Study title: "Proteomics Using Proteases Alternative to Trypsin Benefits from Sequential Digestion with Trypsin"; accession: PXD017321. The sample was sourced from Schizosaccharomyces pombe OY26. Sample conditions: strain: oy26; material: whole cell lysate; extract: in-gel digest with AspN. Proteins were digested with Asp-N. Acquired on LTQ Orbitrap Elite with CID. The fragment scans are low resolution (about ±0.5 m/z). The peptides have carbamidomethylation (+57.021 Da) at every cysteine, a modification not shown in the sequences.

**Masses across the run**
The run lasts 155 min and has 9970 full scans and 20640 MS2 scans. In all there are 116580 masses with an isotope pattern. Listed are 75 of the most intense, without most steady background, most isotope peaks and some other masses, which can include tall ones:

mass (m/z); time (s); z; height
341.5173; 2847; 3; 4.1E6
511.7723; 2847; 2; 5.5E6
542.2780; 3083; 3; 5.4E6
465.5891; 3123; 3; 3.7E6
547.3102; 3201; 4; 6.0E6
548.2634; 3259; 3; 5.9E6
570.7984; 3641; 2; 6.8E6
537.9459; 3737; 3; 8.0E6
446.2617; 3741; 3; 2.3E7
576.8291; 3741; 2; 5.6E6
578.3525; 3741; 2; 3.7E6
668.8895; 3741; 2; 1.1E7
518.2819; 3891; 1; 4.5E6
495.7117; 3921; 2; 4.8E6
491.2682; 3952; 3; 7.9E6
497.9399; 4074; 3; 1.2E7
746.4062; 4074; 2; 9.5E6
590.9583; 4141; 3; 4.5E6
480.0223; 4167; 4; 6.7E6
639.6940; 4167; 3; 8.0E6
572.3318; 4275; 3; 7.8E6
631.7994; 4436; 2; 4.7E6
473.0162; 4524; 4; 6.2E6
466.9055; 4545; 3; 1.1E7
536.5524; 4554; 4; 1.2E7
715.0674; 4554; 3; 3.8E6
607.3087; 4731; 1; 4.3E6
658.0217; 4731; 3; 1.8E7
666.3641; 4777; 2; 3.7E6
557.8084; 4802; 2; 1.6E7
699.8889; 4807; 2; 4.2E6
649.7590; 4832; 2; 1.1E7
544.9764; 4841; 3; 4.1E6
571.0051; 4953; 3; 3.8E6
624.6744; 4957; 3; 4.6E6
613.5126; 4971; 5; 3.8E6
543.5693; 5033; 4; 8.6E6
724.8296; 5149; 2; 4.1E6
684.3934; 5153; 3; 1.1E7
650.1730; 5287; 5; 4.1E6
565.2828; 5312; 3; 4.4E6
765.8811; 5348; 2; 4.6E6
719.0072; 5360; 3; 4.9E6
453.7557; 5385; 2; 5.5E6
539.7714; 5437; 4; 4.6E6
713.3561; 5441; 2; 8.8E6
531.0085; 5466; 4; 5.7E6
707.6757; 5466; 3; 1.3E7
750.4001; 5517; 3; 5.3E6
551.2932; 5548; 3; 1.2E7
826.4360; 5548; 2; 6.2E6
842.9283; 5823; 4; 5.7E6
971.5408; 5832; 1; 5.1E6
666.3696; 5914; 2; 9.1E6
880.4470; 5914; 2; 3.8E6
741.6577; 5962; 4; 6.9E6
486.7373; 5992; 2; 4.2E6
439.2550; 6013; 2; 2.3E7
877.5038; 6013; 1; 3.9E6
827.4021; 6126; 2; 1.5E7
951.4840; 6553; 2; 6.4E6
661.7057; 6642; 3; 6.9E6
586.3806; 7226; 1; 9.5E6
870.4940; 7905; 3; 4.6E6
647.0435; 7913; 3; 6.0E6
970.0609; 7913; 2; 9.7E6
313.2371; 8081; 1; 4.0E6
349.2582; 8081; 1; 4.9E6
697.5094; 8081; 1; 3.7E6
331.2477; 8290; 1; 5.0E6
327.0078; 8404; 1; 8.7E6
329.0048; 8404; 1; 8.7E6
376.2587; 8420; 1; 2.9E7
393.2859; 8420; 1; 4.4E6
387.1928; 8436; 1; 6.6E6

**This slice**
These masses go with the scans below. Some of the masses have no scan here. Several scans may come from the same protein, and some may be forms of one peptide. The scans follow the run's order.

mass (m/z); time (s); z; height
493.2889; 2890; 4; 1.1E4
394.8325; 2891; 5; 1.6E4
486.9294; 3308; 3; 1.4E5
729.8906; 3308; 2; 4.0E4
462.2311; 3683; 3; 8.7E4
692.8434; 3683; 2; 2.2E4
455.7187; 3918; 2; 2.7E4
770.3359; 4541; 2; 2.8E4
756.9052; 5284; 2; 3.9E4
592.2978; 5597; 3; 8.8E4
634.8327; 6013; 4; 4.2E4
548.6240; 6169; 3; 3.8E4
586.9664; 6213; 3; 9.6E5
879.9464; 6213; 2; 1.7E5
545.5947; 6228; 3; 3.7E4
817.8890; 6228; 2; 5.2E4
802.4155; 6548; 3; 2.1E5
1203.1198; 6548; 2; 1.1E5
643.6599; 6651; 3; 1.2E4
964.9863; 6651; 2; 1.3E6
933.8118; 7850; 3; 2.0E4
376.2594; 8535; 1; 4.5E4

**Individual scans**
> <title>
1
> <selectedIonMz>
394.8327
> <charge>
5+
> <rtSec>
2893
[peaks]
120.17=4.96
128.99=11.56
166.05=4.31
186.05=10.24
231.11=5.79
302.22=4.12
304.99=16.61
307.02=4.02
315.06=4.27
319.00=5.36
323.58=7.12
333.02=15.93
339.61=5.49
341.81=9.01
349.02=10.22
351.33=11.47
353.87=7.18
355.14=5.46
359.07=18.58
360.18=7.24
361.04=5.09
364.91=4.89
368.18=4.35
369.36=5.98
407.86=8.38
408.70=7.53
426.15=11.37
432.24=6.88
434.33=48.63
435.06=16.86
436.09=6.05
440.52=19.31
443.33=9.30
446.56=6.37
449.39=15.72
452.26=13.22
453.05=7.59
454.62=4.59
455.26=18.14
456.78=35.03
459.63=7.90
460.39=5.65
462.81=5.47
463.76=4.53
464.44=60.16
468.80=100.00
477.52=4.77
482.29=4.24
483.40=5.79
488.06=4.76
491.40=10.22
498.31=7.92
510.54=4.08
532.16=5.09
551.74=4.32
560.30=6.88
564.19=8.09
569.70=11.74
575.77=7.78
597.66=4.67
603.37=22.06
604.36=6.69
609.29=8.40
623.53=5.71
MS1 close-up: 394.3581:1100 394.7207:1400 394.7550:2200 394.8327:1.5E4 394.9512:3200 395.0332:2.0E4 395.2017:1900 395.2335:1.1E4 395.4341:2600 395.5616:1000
Assignments: 166.05 y1 +F, 498.31 y4 +FGK, 569.70 y10(2+), 468.80 y12(3+) +KH, 369.36 b3 +VLR, 351.33 y3 or b3-H2O, 426.15 y11(3+) or y7(2+), 609.29 y5-NH3 or b11(2+), 120.17 immonium F
Ranking:
#1 VLRVVKHTEGPKQFGKF	confident

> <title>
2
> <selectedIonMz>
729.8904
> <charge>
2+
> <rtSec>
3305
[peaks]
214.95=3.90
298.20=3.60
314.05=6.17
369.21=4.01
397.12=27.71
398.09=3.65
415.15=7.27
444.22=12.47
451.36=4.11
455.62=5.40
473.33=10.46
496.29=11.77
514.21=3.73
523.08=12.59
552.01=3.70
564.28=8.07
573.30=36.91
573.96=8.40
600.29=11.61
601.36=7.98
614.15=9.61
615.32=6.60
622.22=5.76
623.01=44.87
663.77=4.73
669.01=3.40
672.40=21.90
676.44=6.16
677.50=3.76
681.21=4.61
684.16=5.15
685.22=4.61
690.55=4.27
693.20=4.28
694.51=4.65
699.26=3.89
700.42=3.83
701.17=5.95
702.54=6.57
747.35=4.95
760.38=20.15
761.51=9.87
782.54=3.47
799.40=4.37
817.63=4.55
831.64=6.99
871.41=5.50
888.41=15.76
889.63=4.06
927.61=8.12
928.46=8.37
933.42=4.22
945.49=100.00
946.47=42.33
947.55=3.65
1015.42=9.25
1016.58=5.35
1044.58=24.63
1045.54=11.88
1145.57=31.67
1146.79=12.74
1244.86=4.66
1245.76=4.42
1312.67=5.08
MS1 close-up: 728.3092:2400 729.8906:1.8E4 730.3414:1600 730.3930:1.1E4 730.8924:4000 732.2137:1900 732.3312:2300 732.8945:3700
Assignments: 444.22 y4, 600.29 y5 +R, 760.38 y6 +C, 888.41 y7 +Q, 945.49 y8 +G, 473.33 y8(2+), 1044.58 y9 +V, 523.08 y9(2+), 1145.57 y10 +T, 573.30 y10(2+), 623.01 y11(2+) +V, 672.40 y12(2+) +V, 214.95 b2 +DV, 314.05 b3 +V, 415.15 b4 +T, 514.21 b5 +V, 699.26 b7 +GQ, 1015.42 b9 +CR, 1312.67 b12 +PLS, 871.41 y7-NH3, 928.46 y8-NH3, 564.28 y10-H2O(2+), 397.12 b4-H2O, 496.29 b5-H2O, 398.09 b4-H2O+i, 761.51 y6+i, 946.47 y8+i, 1016.58 b9+i, 1045.54 y9+i
Ranking:
#1 DVVTVGQCRPLSK	confident

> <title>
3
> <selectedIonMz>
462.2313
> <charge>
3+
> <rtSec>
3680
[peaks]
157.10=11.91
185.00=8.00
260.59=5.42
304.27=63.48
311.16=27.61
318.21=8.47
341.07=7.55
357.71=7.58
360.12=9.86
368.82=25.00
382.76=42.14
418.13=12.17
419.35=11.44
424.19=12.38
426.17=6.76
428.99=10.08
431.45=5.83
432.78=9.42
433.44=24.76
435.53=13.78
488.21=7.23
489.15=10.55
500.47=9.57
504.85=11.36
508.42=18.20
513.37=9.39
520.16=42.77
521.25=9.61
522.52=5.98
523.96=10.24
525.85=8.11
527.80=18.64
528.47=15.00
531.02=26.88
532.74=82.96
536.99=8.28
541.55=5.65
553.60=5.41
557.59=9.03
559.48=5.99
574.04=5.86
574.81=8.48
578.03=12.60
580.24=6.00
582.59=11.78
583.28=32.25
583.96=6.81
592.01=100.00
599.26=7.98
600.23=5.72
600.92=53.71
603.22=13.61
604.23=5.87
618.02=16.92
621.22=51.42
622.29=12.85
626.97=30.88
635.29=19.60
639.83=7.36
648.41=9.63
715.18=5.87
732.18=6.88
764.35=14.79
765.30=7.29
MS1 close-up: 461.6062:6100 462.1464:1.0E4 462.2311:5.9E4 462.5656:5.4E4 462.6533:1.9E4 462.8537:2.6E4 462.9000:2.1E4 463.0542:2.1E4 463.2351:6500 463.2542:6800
Assignments: 360.12 y3 +RAN, 520.16 y4 +C, 260.59 y4(2+), 621.22 y5 +T, 311.16 y5(2+), 600.92 y9(2+), 185.00 b2 +AI, 341.07 b3 +R, 488.21 b4 +F, 635.29 b5 +F, 318.21 b5(2+), 764.35 b6 +E, 382.76 b6(2+), 433.44 b7(2+) +T, 513.37 b8(2+) +C, 626.97 b10(2+) +RA, 157.10 a2, 521.25 y4+i, 622.29 y5+i, 765.30 b6+i
Ranking:
#1 AIRFFETCRAN	confident

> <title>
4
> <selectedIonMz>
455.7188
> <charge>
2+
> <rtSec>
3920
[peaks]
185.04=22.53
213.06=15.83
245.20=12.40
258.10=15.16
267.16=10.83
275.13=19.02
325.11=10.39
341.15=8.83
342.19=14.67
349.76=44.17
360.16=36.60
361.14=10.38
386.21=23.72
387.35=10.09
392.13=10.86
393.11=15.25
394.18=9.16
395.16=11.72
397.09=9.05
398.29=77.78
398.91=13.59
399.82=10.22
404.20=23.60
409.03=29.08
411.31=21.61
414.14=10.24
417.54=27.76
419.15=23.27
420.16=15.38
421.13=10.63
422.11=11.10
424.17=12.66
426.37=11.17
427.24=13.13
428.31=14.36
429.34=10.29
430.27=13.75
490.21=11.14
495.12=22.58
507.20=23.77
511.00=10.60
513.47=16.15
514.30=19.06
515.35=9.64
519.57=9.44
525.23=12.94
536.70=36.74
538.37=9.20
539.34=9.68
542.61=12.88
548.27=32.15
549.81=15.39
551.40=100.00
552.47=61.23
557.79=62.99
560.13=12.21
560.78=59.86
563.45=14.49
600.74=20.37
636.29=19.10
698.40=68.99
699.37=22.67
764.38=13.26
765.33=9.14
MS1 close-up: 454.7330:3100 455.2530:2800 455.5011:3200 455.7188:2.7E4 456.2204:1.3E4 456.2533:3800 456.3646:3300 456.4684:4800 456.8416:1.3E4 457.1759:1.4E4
Assignments: 275.13 y2 +QK, 404.20 y3 +E, 551.40 y4 +F, 698.40 y5 +F, 349.76 y5(2+), 398.29 y6(2+) +P, 213.06 b2 +DP, 360.16 b3 +F, 507.20 b4 +F, 636.29 b5 +E, 764.38 b6 +Q, 258.10 y2-NH3, 386.21 y3-H2O, 342.19 b3-H2O, 185.04 a2, 361.14 b3+i, 699.37 y5+i
Ranking:
#1 DPFFEQK	confident

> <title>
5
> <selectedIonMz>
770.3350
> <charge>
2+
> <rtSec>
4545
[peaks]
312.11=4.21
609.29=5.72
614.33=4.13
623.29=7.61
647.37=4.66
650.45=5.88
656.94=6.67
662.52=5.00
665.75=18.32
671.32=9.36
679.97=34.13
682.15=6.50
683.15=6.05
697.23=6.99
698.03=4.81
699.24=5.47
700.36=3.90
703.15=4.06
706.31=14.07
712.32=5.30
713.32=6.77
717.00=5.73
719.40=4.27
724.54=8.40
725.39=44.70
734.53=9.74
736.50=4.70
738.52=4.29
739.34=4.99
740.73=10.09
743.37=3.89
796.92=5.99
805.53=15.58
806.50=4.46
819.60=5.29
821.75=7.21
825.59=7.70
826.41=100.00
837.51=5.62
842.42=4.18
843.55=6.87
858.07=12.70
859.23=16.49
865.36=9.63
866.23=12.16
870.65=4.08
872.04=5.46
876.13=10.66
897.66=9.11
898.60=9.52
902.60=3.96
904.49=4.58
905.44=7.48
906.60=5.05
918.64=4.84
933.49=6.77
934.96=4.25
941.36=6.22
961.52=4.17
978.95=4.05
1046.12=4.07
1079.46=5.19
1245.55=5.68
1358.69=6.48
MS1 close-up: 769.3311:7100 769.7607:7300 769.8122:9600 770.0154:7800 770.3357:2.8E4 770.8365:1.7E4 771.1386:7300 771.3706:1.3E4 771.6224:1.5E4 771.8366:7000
Assignments: 647.37 y5, 905.44 y7 +EE, 1079.46 y9 +SS, 1245.55 b11, 1358.69 b12 +L, 679.97 b12(2+), 312.11 b3-H2O, 865.36 a8, 906.60 y7+i
Ranking:
#1 DTLMSSEESHQLY	probable

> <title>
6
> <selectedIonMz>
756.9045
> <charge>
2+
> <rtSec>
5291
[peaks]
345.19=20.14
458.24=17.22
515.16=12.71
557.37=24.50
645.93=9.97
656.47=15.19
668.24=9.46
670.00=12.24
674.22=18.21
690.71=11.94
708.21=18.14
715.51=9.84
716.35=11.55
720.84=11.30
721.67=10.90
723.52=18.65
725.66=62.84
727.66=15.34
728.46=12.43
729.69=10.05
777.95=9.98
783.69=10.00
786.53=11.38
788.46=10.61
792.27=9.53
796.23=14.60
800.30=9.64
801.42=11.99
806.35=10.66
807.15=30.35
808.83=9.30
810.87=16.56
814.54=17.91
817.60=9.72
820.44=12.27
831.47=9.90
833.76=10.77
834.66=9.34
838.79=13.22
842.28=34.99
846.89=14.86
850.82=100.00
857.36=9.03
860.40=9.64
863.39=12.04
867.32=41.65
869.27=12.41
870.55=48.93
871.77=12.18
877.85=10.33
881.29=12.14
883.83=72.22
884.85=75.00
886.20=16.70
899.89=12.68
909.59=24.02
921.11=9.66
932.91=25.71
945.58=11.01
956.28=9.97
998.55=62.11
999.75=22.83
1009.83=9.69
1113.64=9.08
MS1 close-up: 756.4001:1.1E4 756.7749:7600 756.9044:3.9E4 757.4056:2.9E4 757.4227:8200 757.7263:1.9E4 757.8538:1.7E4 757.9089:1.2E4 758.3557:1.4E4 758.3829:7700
Assignments: 345.19 y3 +GIR, 458.24 y4 +I, 557.37 y5 +V, 656.47 y6 +V, 814.54 y8 +SA, 998.55 y10 +PS, 1113.64 y11 +D, 515.16 b5, 857.36 b9
Ranking:
#1 DLGNDPSSAVVIGIR	confident

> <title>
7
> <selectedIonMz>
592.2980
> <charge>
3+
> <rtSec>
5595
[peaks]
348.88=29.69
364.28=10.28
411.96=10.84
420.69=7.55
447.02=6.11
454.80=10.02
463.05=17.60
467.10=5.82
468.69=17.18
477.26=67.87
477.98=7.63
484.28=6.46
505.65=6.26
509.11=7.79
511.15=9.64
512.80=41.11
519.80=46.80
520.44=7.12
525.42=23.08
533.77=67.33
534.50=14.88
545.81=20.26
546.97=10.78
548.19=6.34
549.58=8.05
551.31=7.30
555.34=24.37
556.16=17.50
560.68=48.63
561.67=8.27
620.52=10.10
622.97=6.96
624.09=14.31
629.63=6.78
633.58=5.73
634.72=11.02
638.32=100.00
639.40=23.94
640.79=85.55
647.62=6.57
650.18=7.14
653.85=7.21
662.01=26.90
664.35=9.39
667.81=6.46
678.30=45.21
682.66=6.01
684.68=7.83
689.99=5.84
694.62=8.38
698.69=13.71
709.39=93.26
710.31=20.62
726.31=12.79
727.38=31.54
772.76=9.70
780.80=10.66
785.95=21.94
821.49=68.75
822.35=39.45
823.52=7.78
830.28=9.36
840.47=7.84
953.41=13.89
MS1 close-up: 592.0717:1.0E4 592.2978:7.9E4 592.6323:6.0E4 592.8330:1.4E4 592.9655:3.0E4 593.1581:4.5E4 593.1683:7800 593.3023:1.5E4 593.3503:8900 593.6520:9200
Assignments: 638.32 y6, 709.39 y7 +A, 411.96 y8(2+) +L, 726.31 b6, 840.47 b7 +N, 420.69 b7(2+), 953.41 b8 +I, 477.26 b8(2+), 533.77 b9(2+) +L, 662.01 b12(2+) +AGK, 785.95 b14(2+) +TF, 821.49 b15(2+) +A, 639.40 y6+i, 710.31 y7+i
Ranking:
#1 DM[Oxidation]HNLVNILAGKTFAD	confident

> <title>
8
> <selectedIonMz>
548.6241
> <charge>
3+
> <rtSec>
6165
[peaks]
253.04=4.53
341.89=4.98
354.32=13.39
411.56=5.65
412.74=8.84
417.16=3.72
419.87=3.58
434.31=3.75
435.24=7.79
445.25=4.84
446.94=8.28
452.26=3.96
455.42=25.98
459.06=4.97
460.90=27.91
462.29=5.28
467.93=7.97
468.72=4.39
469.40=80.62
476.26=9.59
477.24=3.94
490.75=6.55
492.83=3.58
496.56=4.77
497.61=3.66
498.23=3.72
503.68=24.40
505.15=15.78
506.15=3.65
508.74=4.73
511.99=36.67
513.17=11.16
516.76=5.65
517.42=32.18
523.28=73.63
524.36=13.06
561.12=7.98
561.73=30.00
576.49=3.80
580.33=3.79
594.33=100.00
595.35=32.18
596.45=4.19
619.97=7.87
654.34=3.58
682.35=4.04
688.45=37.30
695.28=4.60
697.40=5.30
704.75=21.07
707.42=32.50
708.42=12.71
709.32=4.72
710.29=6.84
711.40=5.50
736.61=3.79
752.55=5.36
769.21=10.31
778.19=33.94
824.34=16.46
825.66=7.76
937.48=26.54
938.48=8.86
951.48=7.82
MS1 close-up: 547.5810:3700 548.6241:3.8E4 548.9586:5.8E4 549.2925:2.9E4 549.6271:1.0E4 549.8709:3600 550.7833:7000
Assignments: 523.28 y5, 594.33 y6 +A, 707.42 y7 +L, 354.32 y7(2+), 467.93 y9(2+) +NI, 517.42 y10(2+) +V, 498.23 b4, 710.29 b6 +LV, 824.34 b7 +N, 412.74 b7(2+), 937.48 b8 +I, 469.40 b8(2+), 561.73 b10(2+) +LA, 704.75 b13(2+) +GKT, 778.19 b14(2+) +F, 524.36 y5+i, 595.35 y6+i, 708.42 y7+i, 938.48 b8+i
Ranking:
#1 DMHNLVNILAGKTFA	confident

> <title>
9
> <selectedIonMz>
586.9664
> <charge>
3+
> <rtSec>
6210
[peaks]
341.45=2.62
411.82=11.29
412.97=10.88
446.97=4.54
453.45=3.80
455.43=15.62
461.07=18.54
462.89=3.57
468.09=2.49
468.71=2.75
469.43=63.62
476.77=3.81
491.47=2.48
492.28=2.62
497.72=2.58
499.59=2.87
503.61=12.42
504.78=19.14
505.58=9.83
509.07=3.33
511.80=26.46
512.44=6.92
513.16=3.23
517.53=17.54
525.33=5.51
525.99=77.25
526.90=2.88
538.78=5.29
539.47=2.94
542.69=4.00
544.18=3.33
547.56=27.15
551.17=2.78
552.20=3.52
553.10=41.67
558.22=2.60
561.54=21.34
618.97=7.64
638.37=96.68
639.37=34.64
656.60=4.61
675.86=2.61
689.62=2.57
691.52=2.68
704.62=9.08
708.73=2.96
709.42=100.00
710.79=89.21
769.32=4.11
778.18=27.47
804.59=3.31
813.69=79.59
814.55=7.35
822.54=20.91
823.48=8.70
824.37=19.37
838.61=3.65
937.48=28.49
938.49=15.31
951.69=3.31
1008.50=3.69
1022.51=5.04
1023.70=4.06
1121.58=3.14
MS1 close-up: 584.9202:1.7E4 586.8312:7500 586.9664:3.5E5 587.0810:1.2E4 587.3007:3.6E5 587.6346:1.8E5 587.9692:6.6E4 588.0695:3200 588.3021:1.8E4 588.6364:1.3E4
Compared with scan 7, this peptide measures about 15.99 Da lighter. Recurring here: scan 7's y6, y7 and y8(2+). Shifted by that mass, divided by the ion's charge: scan 7's b7 to 824.37, b8 to 937.48, b8(2+) to 469.43, b9(2+) to 525.99, b14(2+) to 778.18.
Assignments: 638.37 y6, 709.42 y7 +A, 411.82 y8(2+) +L, 525.33 y10(2+) +NI, 824.37 b7, 937.48 b8 +I, 469.43 b8(2+), 525.99 b9(2+) +L, 1121.58 b10 +A, 561.54 b10(2+), 704.62 b13(2+) +GKT, 778.18 b14(2+) +F, 813.69 b15(2+) +A, 822.54 y8 or y15(2+), 639.37 y6+i, 938.49 b8+i
Ranking:
#1 DMHNLVNILAGKTFAD	confident

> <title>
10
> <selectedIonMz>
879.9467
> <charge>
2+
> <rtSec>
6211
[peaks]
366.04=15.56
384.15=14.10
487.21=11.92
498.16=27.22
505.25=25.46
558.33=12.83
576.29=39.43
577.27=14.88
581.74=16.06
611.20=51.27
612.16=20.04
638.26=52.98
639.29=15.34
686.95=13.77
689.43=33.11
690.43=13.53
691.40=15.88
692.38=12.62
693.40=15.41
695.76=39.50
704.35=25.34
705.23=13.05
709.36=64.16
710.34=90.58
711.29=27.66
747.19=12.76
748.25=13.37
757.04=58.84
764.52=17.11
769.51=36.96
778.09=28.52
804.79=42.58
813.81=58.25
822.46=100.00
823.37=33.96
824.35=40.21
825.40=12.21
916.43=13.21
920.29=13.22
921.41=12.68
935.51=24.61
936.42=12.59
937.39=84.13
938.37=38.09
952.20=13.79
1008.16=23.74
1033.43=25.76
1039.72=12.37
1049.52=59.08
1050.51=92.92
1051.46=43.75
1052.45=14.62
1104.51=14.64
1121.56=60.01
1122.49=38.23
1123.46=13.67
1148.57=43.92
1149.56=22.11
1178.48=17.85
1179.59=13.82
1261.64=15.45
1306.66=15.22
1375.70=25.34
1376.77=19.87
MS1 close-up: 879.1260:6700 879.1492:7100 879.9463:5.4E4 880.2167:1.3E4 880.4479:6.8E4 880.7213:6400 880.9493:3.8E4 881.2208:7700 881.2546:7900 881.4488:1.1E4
The same neutral mass as scan 9, in a different charge state and at about the same time. Recurring here: that scan's b7, b8, b10, b13(2+), b14(2+), y6 and y7.
Assignments: 638.26 y6, 709.36 y7 +A, 822.46 y8 +L, 935.51 y9 +I, 1049.52 y10 +N, 1148.57 y11 +V, 1261.64 y12 +L, 1375.70 y13 +N, 757.04 y14(2+) +H, 384.15 b3 +DMH, 498.16 b4 +N, 611.20 b5 +L, 710.34 b6 +V, 824.35 b7 +N, 937.39 b8 +I, 1050.51 b9 +L, 1121.56 b10 +A, 1178.48 b11 +G, 1306.66 b12 +K, 704.35 b13(2+) +T, 778.09 b14(2+) +F, 691.40 y7-H2O, 366.04 b3-H2O, 693.40 b6-NH3, 1033.43 b9-NH3, 1104.51 b10-NH3, 612.16 b5+i, 639.29 y6+i, 711.29 b6+i, 823.37 y8+i, 825.40 b7+i, 936.42 y9+i, 938.37 b8+i, 1051.46 b9+i, 1122.49 b10+i, 1149.56 y11+i, 1179.59 b11+i, 1376.77 y13+i
Ranking:
#1 DMHNLVNILAGKTFAD	confident

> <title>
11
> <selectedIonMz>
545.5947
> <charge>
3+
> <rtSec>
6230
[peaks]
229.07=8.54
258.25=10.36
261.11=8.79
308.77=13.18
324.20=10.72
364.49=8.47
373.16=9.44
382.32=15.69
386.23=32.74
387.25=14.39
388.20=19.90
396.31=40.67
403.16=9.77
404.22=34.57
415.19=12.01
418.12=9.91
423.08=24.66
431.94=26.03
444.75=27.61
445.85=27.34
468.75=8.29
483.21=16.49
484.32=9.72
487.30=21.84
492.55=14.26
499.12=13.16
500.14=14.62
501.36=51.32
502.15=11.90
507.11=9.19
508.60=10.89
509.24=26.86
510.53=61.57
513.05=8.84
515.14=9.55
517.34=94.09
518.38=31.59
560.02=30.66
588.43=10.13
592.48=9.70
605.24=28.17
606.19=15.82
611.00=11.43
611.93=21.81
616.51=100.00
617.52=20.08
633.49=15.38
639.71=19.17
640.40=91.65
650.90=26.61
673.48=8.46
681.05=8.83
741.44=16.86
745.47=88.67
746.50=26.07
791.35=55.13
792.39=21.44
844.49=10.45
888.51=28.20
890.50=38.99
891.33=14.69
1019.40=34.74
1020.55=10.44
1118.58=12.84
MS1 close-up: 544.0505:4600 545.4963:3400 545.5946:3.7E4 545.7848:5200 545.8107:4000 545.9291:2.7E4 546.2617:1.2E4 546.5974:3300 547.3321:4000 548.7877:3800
Assignments: 404.22 y3 +EQK, 517.34 y4 +I, 308.77 y5(2+) +V, 745.47 y6 +E, 373.16 y6(2+), 844.49 y7 +V, 423.08 y7(2+), 605.24 b5, 791.35 b6 +W, 396.31 b6(2+), 890.50 b7 +V, 1019.40 b8 +E, 510.53 b8(2+), 1118.58 b9 +V, 560.02 b9(2+), 681.05 b11(2+) +IE, 386.23 y3-H2O, 501.36 b8-H2O(2+), 616.51 y5 or b10(2+), 518.38 y4+i, 746.50 y6+i, 792.39 b6+i, 891.33 b7+i, 1020.55 b8+i
Ranking:
#1 DPDNYWVEVIEQK	confident

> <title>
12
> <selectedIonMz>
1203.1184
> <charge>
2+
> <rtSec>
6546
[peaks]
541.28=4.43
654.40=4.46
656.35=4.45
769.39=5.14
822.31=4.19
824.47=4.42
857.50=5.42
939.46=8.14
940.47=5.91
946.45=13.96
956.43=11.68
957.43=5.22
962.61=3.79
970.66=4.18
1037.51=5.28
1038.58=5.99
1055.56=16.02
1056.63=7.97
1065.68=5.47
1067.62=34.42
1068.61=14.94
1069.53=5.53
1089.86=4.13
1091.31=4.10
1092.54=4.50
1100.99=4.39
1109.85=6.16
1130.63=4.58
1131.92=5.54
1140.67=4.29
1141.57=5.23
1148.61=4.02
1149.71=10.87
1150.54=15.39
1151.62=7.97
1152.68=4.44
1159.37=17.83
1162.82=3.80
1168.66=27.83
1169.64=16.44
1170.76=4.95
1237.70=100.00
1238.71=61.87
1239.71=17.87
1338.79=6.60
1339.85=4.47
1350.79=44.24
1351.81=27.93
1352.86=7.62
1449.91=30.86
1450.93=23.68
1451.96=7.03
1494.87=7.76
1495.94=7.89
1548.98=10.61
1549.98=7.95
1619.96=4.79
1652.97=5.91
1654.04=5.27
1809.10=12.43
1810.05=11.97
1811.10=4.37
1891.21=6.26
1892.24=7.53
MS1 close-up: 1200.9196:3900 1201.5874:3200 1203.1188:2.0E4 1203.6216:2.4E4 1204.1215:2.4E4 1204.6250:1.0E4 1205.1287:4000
Compared with scan 6, the neutral mass is about 892.43 Da heavier. The peaks in common include scan 6's b9. Shifted by that mass: that scan's y3 to 1237.70 (y13 here), y4 to 1350.79 (y14 here), y5 to 1449.91 (y15 here), y6 to 1548.98 (y16 here), y10 to 1891.21 (y20 here).
Assignments: 1067.62 y11, 1237.70 y13 +GI, 1350.79 y14 +I, 1449.91 y15 +V, 1548.98 y16 +V, 1619.96 y17 +A, 1891.21 y20 +PSS, 946.45 y20(2+), 857.50 b9, 956.43 b10 +V, 1055.56 b11 +V, 1168.66 b12 +I, 1338.79 b14 +GI, 1494.87 b15 +R, 1652.97 b17 +GT, 1809.10 b19 +GV, 1162.82 y12-H2O, 769.39 b8-NH3, 939.46 b10-NH3, 1037.51 b11-H2O, 1038.58 b11-NH3, 1150.54 b12-H2O, 1149.71 b24-H2O(2+), 1140.67 a12, 940.47 b10-NH3+i, 957.43 b10+i, 1056.63 b11+i, 1068.61 y11+i, 1169.64 b12+i, 1238.71 y13+i, 1339.85 b14+i, 1351.81 y14+i, 1450.93 y15+i, 1495.94 b15+i, 1549.98 y16+i, 1654.04 b17+i, 1810.05 b19+i, 1892.24 y20+i
Ranking:
#1 DLGNDPSSAVVIGIRGTGVSFSSVA	probable

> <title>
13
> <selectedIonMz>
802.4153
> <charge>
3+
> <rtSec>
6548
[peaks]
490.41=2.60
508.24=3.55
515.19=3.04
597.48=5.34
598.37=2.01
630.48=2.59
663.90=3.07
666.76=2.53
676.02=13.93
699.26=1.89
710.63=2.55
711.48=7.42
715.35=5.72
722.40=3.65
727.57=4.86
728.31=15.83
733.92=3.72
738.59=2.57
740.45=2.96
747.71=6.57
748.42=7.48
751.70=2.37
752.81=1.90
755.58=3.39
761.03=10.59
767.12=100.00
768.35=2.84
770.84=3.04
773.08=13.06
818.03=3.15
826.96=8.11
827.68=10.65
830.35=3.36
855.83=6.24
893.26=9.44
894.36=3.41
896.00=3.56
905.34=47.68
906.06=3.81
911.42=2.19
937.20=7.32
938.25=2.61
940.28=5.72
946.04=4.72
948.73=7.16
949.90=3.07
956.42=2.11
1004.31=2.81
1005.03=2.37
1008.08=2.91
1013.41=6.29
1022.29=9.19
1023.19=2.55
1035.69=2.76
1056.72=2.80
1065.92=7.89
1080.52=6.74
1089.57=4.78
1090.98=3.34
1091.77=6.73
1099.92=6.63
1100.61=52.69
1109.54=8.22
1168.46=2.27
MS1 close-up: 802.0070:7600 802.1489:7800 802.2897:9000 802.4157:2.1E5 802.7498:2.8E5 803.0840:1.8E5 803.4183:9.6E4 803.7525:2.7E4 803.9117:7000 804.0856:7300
The same neutral mass as scan 12, at another charge and at about the same time. The peaks in common include that scan's b10, b12 and y20(2+).
Assignments: 911.42 y10, 676.02 y14(2+), 946.04 y20(2+), 515.19 b5, 699.26 b7 +PS, 956.42 b10 +SAV, 1168.46 b12 +VI, 826.96 b17(2+), 905.34 b19(2+) +GV, 1022.29 b21(2+) +SF, 1109.54 b23(2+) +SS
Ranking:
#1 DLGNDPSSAVVIGIRGTGVSFSSVA	confident

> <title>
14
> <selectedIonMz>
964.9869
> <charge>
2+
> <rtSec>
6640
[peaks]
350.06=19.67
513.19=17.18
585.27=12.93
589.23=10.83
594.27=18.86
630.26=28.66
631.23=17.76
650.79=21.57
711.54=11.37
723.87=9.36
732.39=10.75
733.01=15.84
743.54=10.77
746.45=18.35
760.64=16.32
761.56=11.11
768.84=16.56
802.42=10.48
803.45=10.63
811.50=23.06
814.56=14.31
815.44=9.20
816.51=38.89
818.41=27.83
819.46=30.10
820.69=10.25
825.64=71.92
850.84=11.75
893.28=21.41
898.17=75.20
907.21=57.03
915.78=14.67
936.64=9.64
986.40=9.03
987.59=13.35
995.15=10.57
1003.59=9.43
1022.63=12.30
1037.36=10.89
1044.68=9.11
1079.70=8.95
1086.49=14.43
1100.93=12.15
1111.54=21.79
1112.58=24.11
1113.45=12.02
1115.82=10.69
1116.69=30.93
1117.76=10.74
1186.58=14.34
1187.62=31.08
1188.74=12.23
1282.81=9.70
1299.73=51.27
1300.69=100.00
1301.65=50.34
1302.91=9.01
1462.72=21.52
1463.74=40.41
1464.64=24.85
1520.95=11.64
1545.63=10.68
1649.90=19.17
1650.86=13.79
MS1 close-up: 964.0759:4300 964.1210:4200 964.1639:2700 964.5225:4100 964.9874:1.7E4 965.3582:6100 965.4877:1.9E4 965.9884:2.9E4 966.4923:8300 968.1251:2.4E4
Assignments: 630.26 y5, 1111.54 y10, 589.23 b6, 818.41 b8 +KT, 986.40 b10 +PA, 1186.58 b12 +EA, 1299.73 b13 +I, 1462.72 b14 +Y
Ranking:
#1 DVGLGFKTPAEAIYGEYV	confident

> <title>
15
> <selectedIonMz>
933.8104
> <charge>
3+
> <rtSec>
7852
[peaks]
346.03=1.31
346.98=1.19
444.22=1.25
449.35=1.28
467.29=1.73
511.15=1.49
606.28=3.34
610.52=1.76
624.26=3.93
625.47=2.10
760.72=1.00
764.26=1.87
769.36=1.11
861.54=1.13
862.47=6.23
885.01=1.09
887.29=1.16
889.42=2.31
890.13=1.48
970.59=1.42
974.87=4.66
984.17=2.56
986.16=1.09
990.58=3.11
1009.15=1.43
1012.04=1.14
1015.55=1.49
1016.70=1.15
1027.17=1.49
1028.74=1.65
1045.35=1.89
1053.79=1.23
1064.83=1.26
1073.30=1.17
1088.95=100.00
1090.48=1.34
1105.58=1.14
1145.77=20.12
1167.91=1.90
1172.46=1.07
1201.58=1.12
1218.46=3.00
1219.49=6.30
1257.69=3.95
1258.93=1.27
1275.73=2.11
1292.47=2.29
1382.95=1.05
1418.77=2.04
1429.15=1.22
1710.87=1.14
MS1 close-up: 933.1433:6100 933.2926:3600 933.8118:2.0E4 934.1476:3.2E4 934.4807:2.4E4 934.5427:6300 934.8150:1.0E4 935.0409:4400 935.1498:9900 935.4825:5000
Assignments: 974.87 y17(2+), 1088.95 y19(2+) +PM, 1218.46 y21(2+) +FL, 1292.47 y22(2+) +F, 624.26 b5, 606.28 b5-H2O
Ranking:
#1 DTFFLPMPLISHPLYSSSWIPTLH	probable

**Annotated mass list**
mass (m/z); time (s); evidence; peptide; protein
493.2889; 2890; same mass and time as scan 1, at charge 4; VLRVVKHTEGPKQFGKF; rps1101
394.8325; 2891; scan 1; VLRVVKHTEGPKQFGKF; rps1101
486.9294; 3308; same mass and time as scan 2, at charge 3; DVVTVGQCRPLSK; rps1101
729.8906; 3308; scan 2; DVVTVGQCRPLSK; rps1101
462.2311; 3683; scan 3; AIRFFETCRAN; pfk1
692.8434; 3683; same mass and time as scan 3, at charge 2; AIRFFETCRAN; pfk1
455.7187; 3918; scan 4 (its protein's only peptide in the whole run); DPFFEQK; SPCC1393.13 (rests on one peptide)
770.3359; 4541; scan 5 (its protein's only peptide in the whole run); DTLMSSEESHQLY; rix1 (rests on one peptide)
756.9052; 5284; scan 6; DLGNDPSSAVVIGIR; pfk1
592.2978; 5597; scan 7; DM[Oxidation]HNLVNILAGKTFAD; pfk1
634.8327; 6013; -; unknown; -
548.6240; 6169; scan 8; DMHNLVNILAGKTFA; pfk1
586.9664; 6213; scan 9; DMHNLVNILAGKTFAD; pfk1
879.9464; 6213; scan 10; DMHNLVNILAGKTFAD; pfk1
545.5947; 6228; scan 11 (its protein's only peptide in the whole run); DPDNYWVEVIEQK; glo1 (rests on one peptide)
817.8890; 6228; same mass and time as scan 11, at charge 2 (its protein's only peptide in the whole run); DPDNYWVEVIEQK; glo1 (rests on one peptide)
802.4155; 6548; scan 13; DLGNDPSSAVVIGIRGTGVSFSSVA; pfk1
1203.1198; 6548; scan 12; DLGNDPSSAVVIGIRGTGVSFSSVA; pfk1
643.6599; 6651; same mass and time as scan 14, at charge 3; DVGLGFKTPAEAIYGEYV; rps1101
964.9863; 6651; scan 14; DVGLGFKTPAEAIYGEYV; rps1101
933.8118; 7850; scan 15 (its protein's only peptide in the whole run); DTFFLPMPLISHPLYSSSWIPTLH; mss51 (rests on one peptide)
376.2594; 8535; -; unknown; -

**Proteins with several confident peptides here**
- Scans 1, 2 and 14: 3 peptides of Small ribosomal subunit protein uS17A (rps1101, P0CT73). These scans cover residues 34-51, 118-130 and 136-152 of its 152 residues.
- Scans 3, 6, 7, 8, 9, 10, 12 and 13: 5 peptides of ATP-dependent 6-phosphofructokinase (pfk1, O42938). These scans cover residues 871-906 and 927-942 of its 942 residues.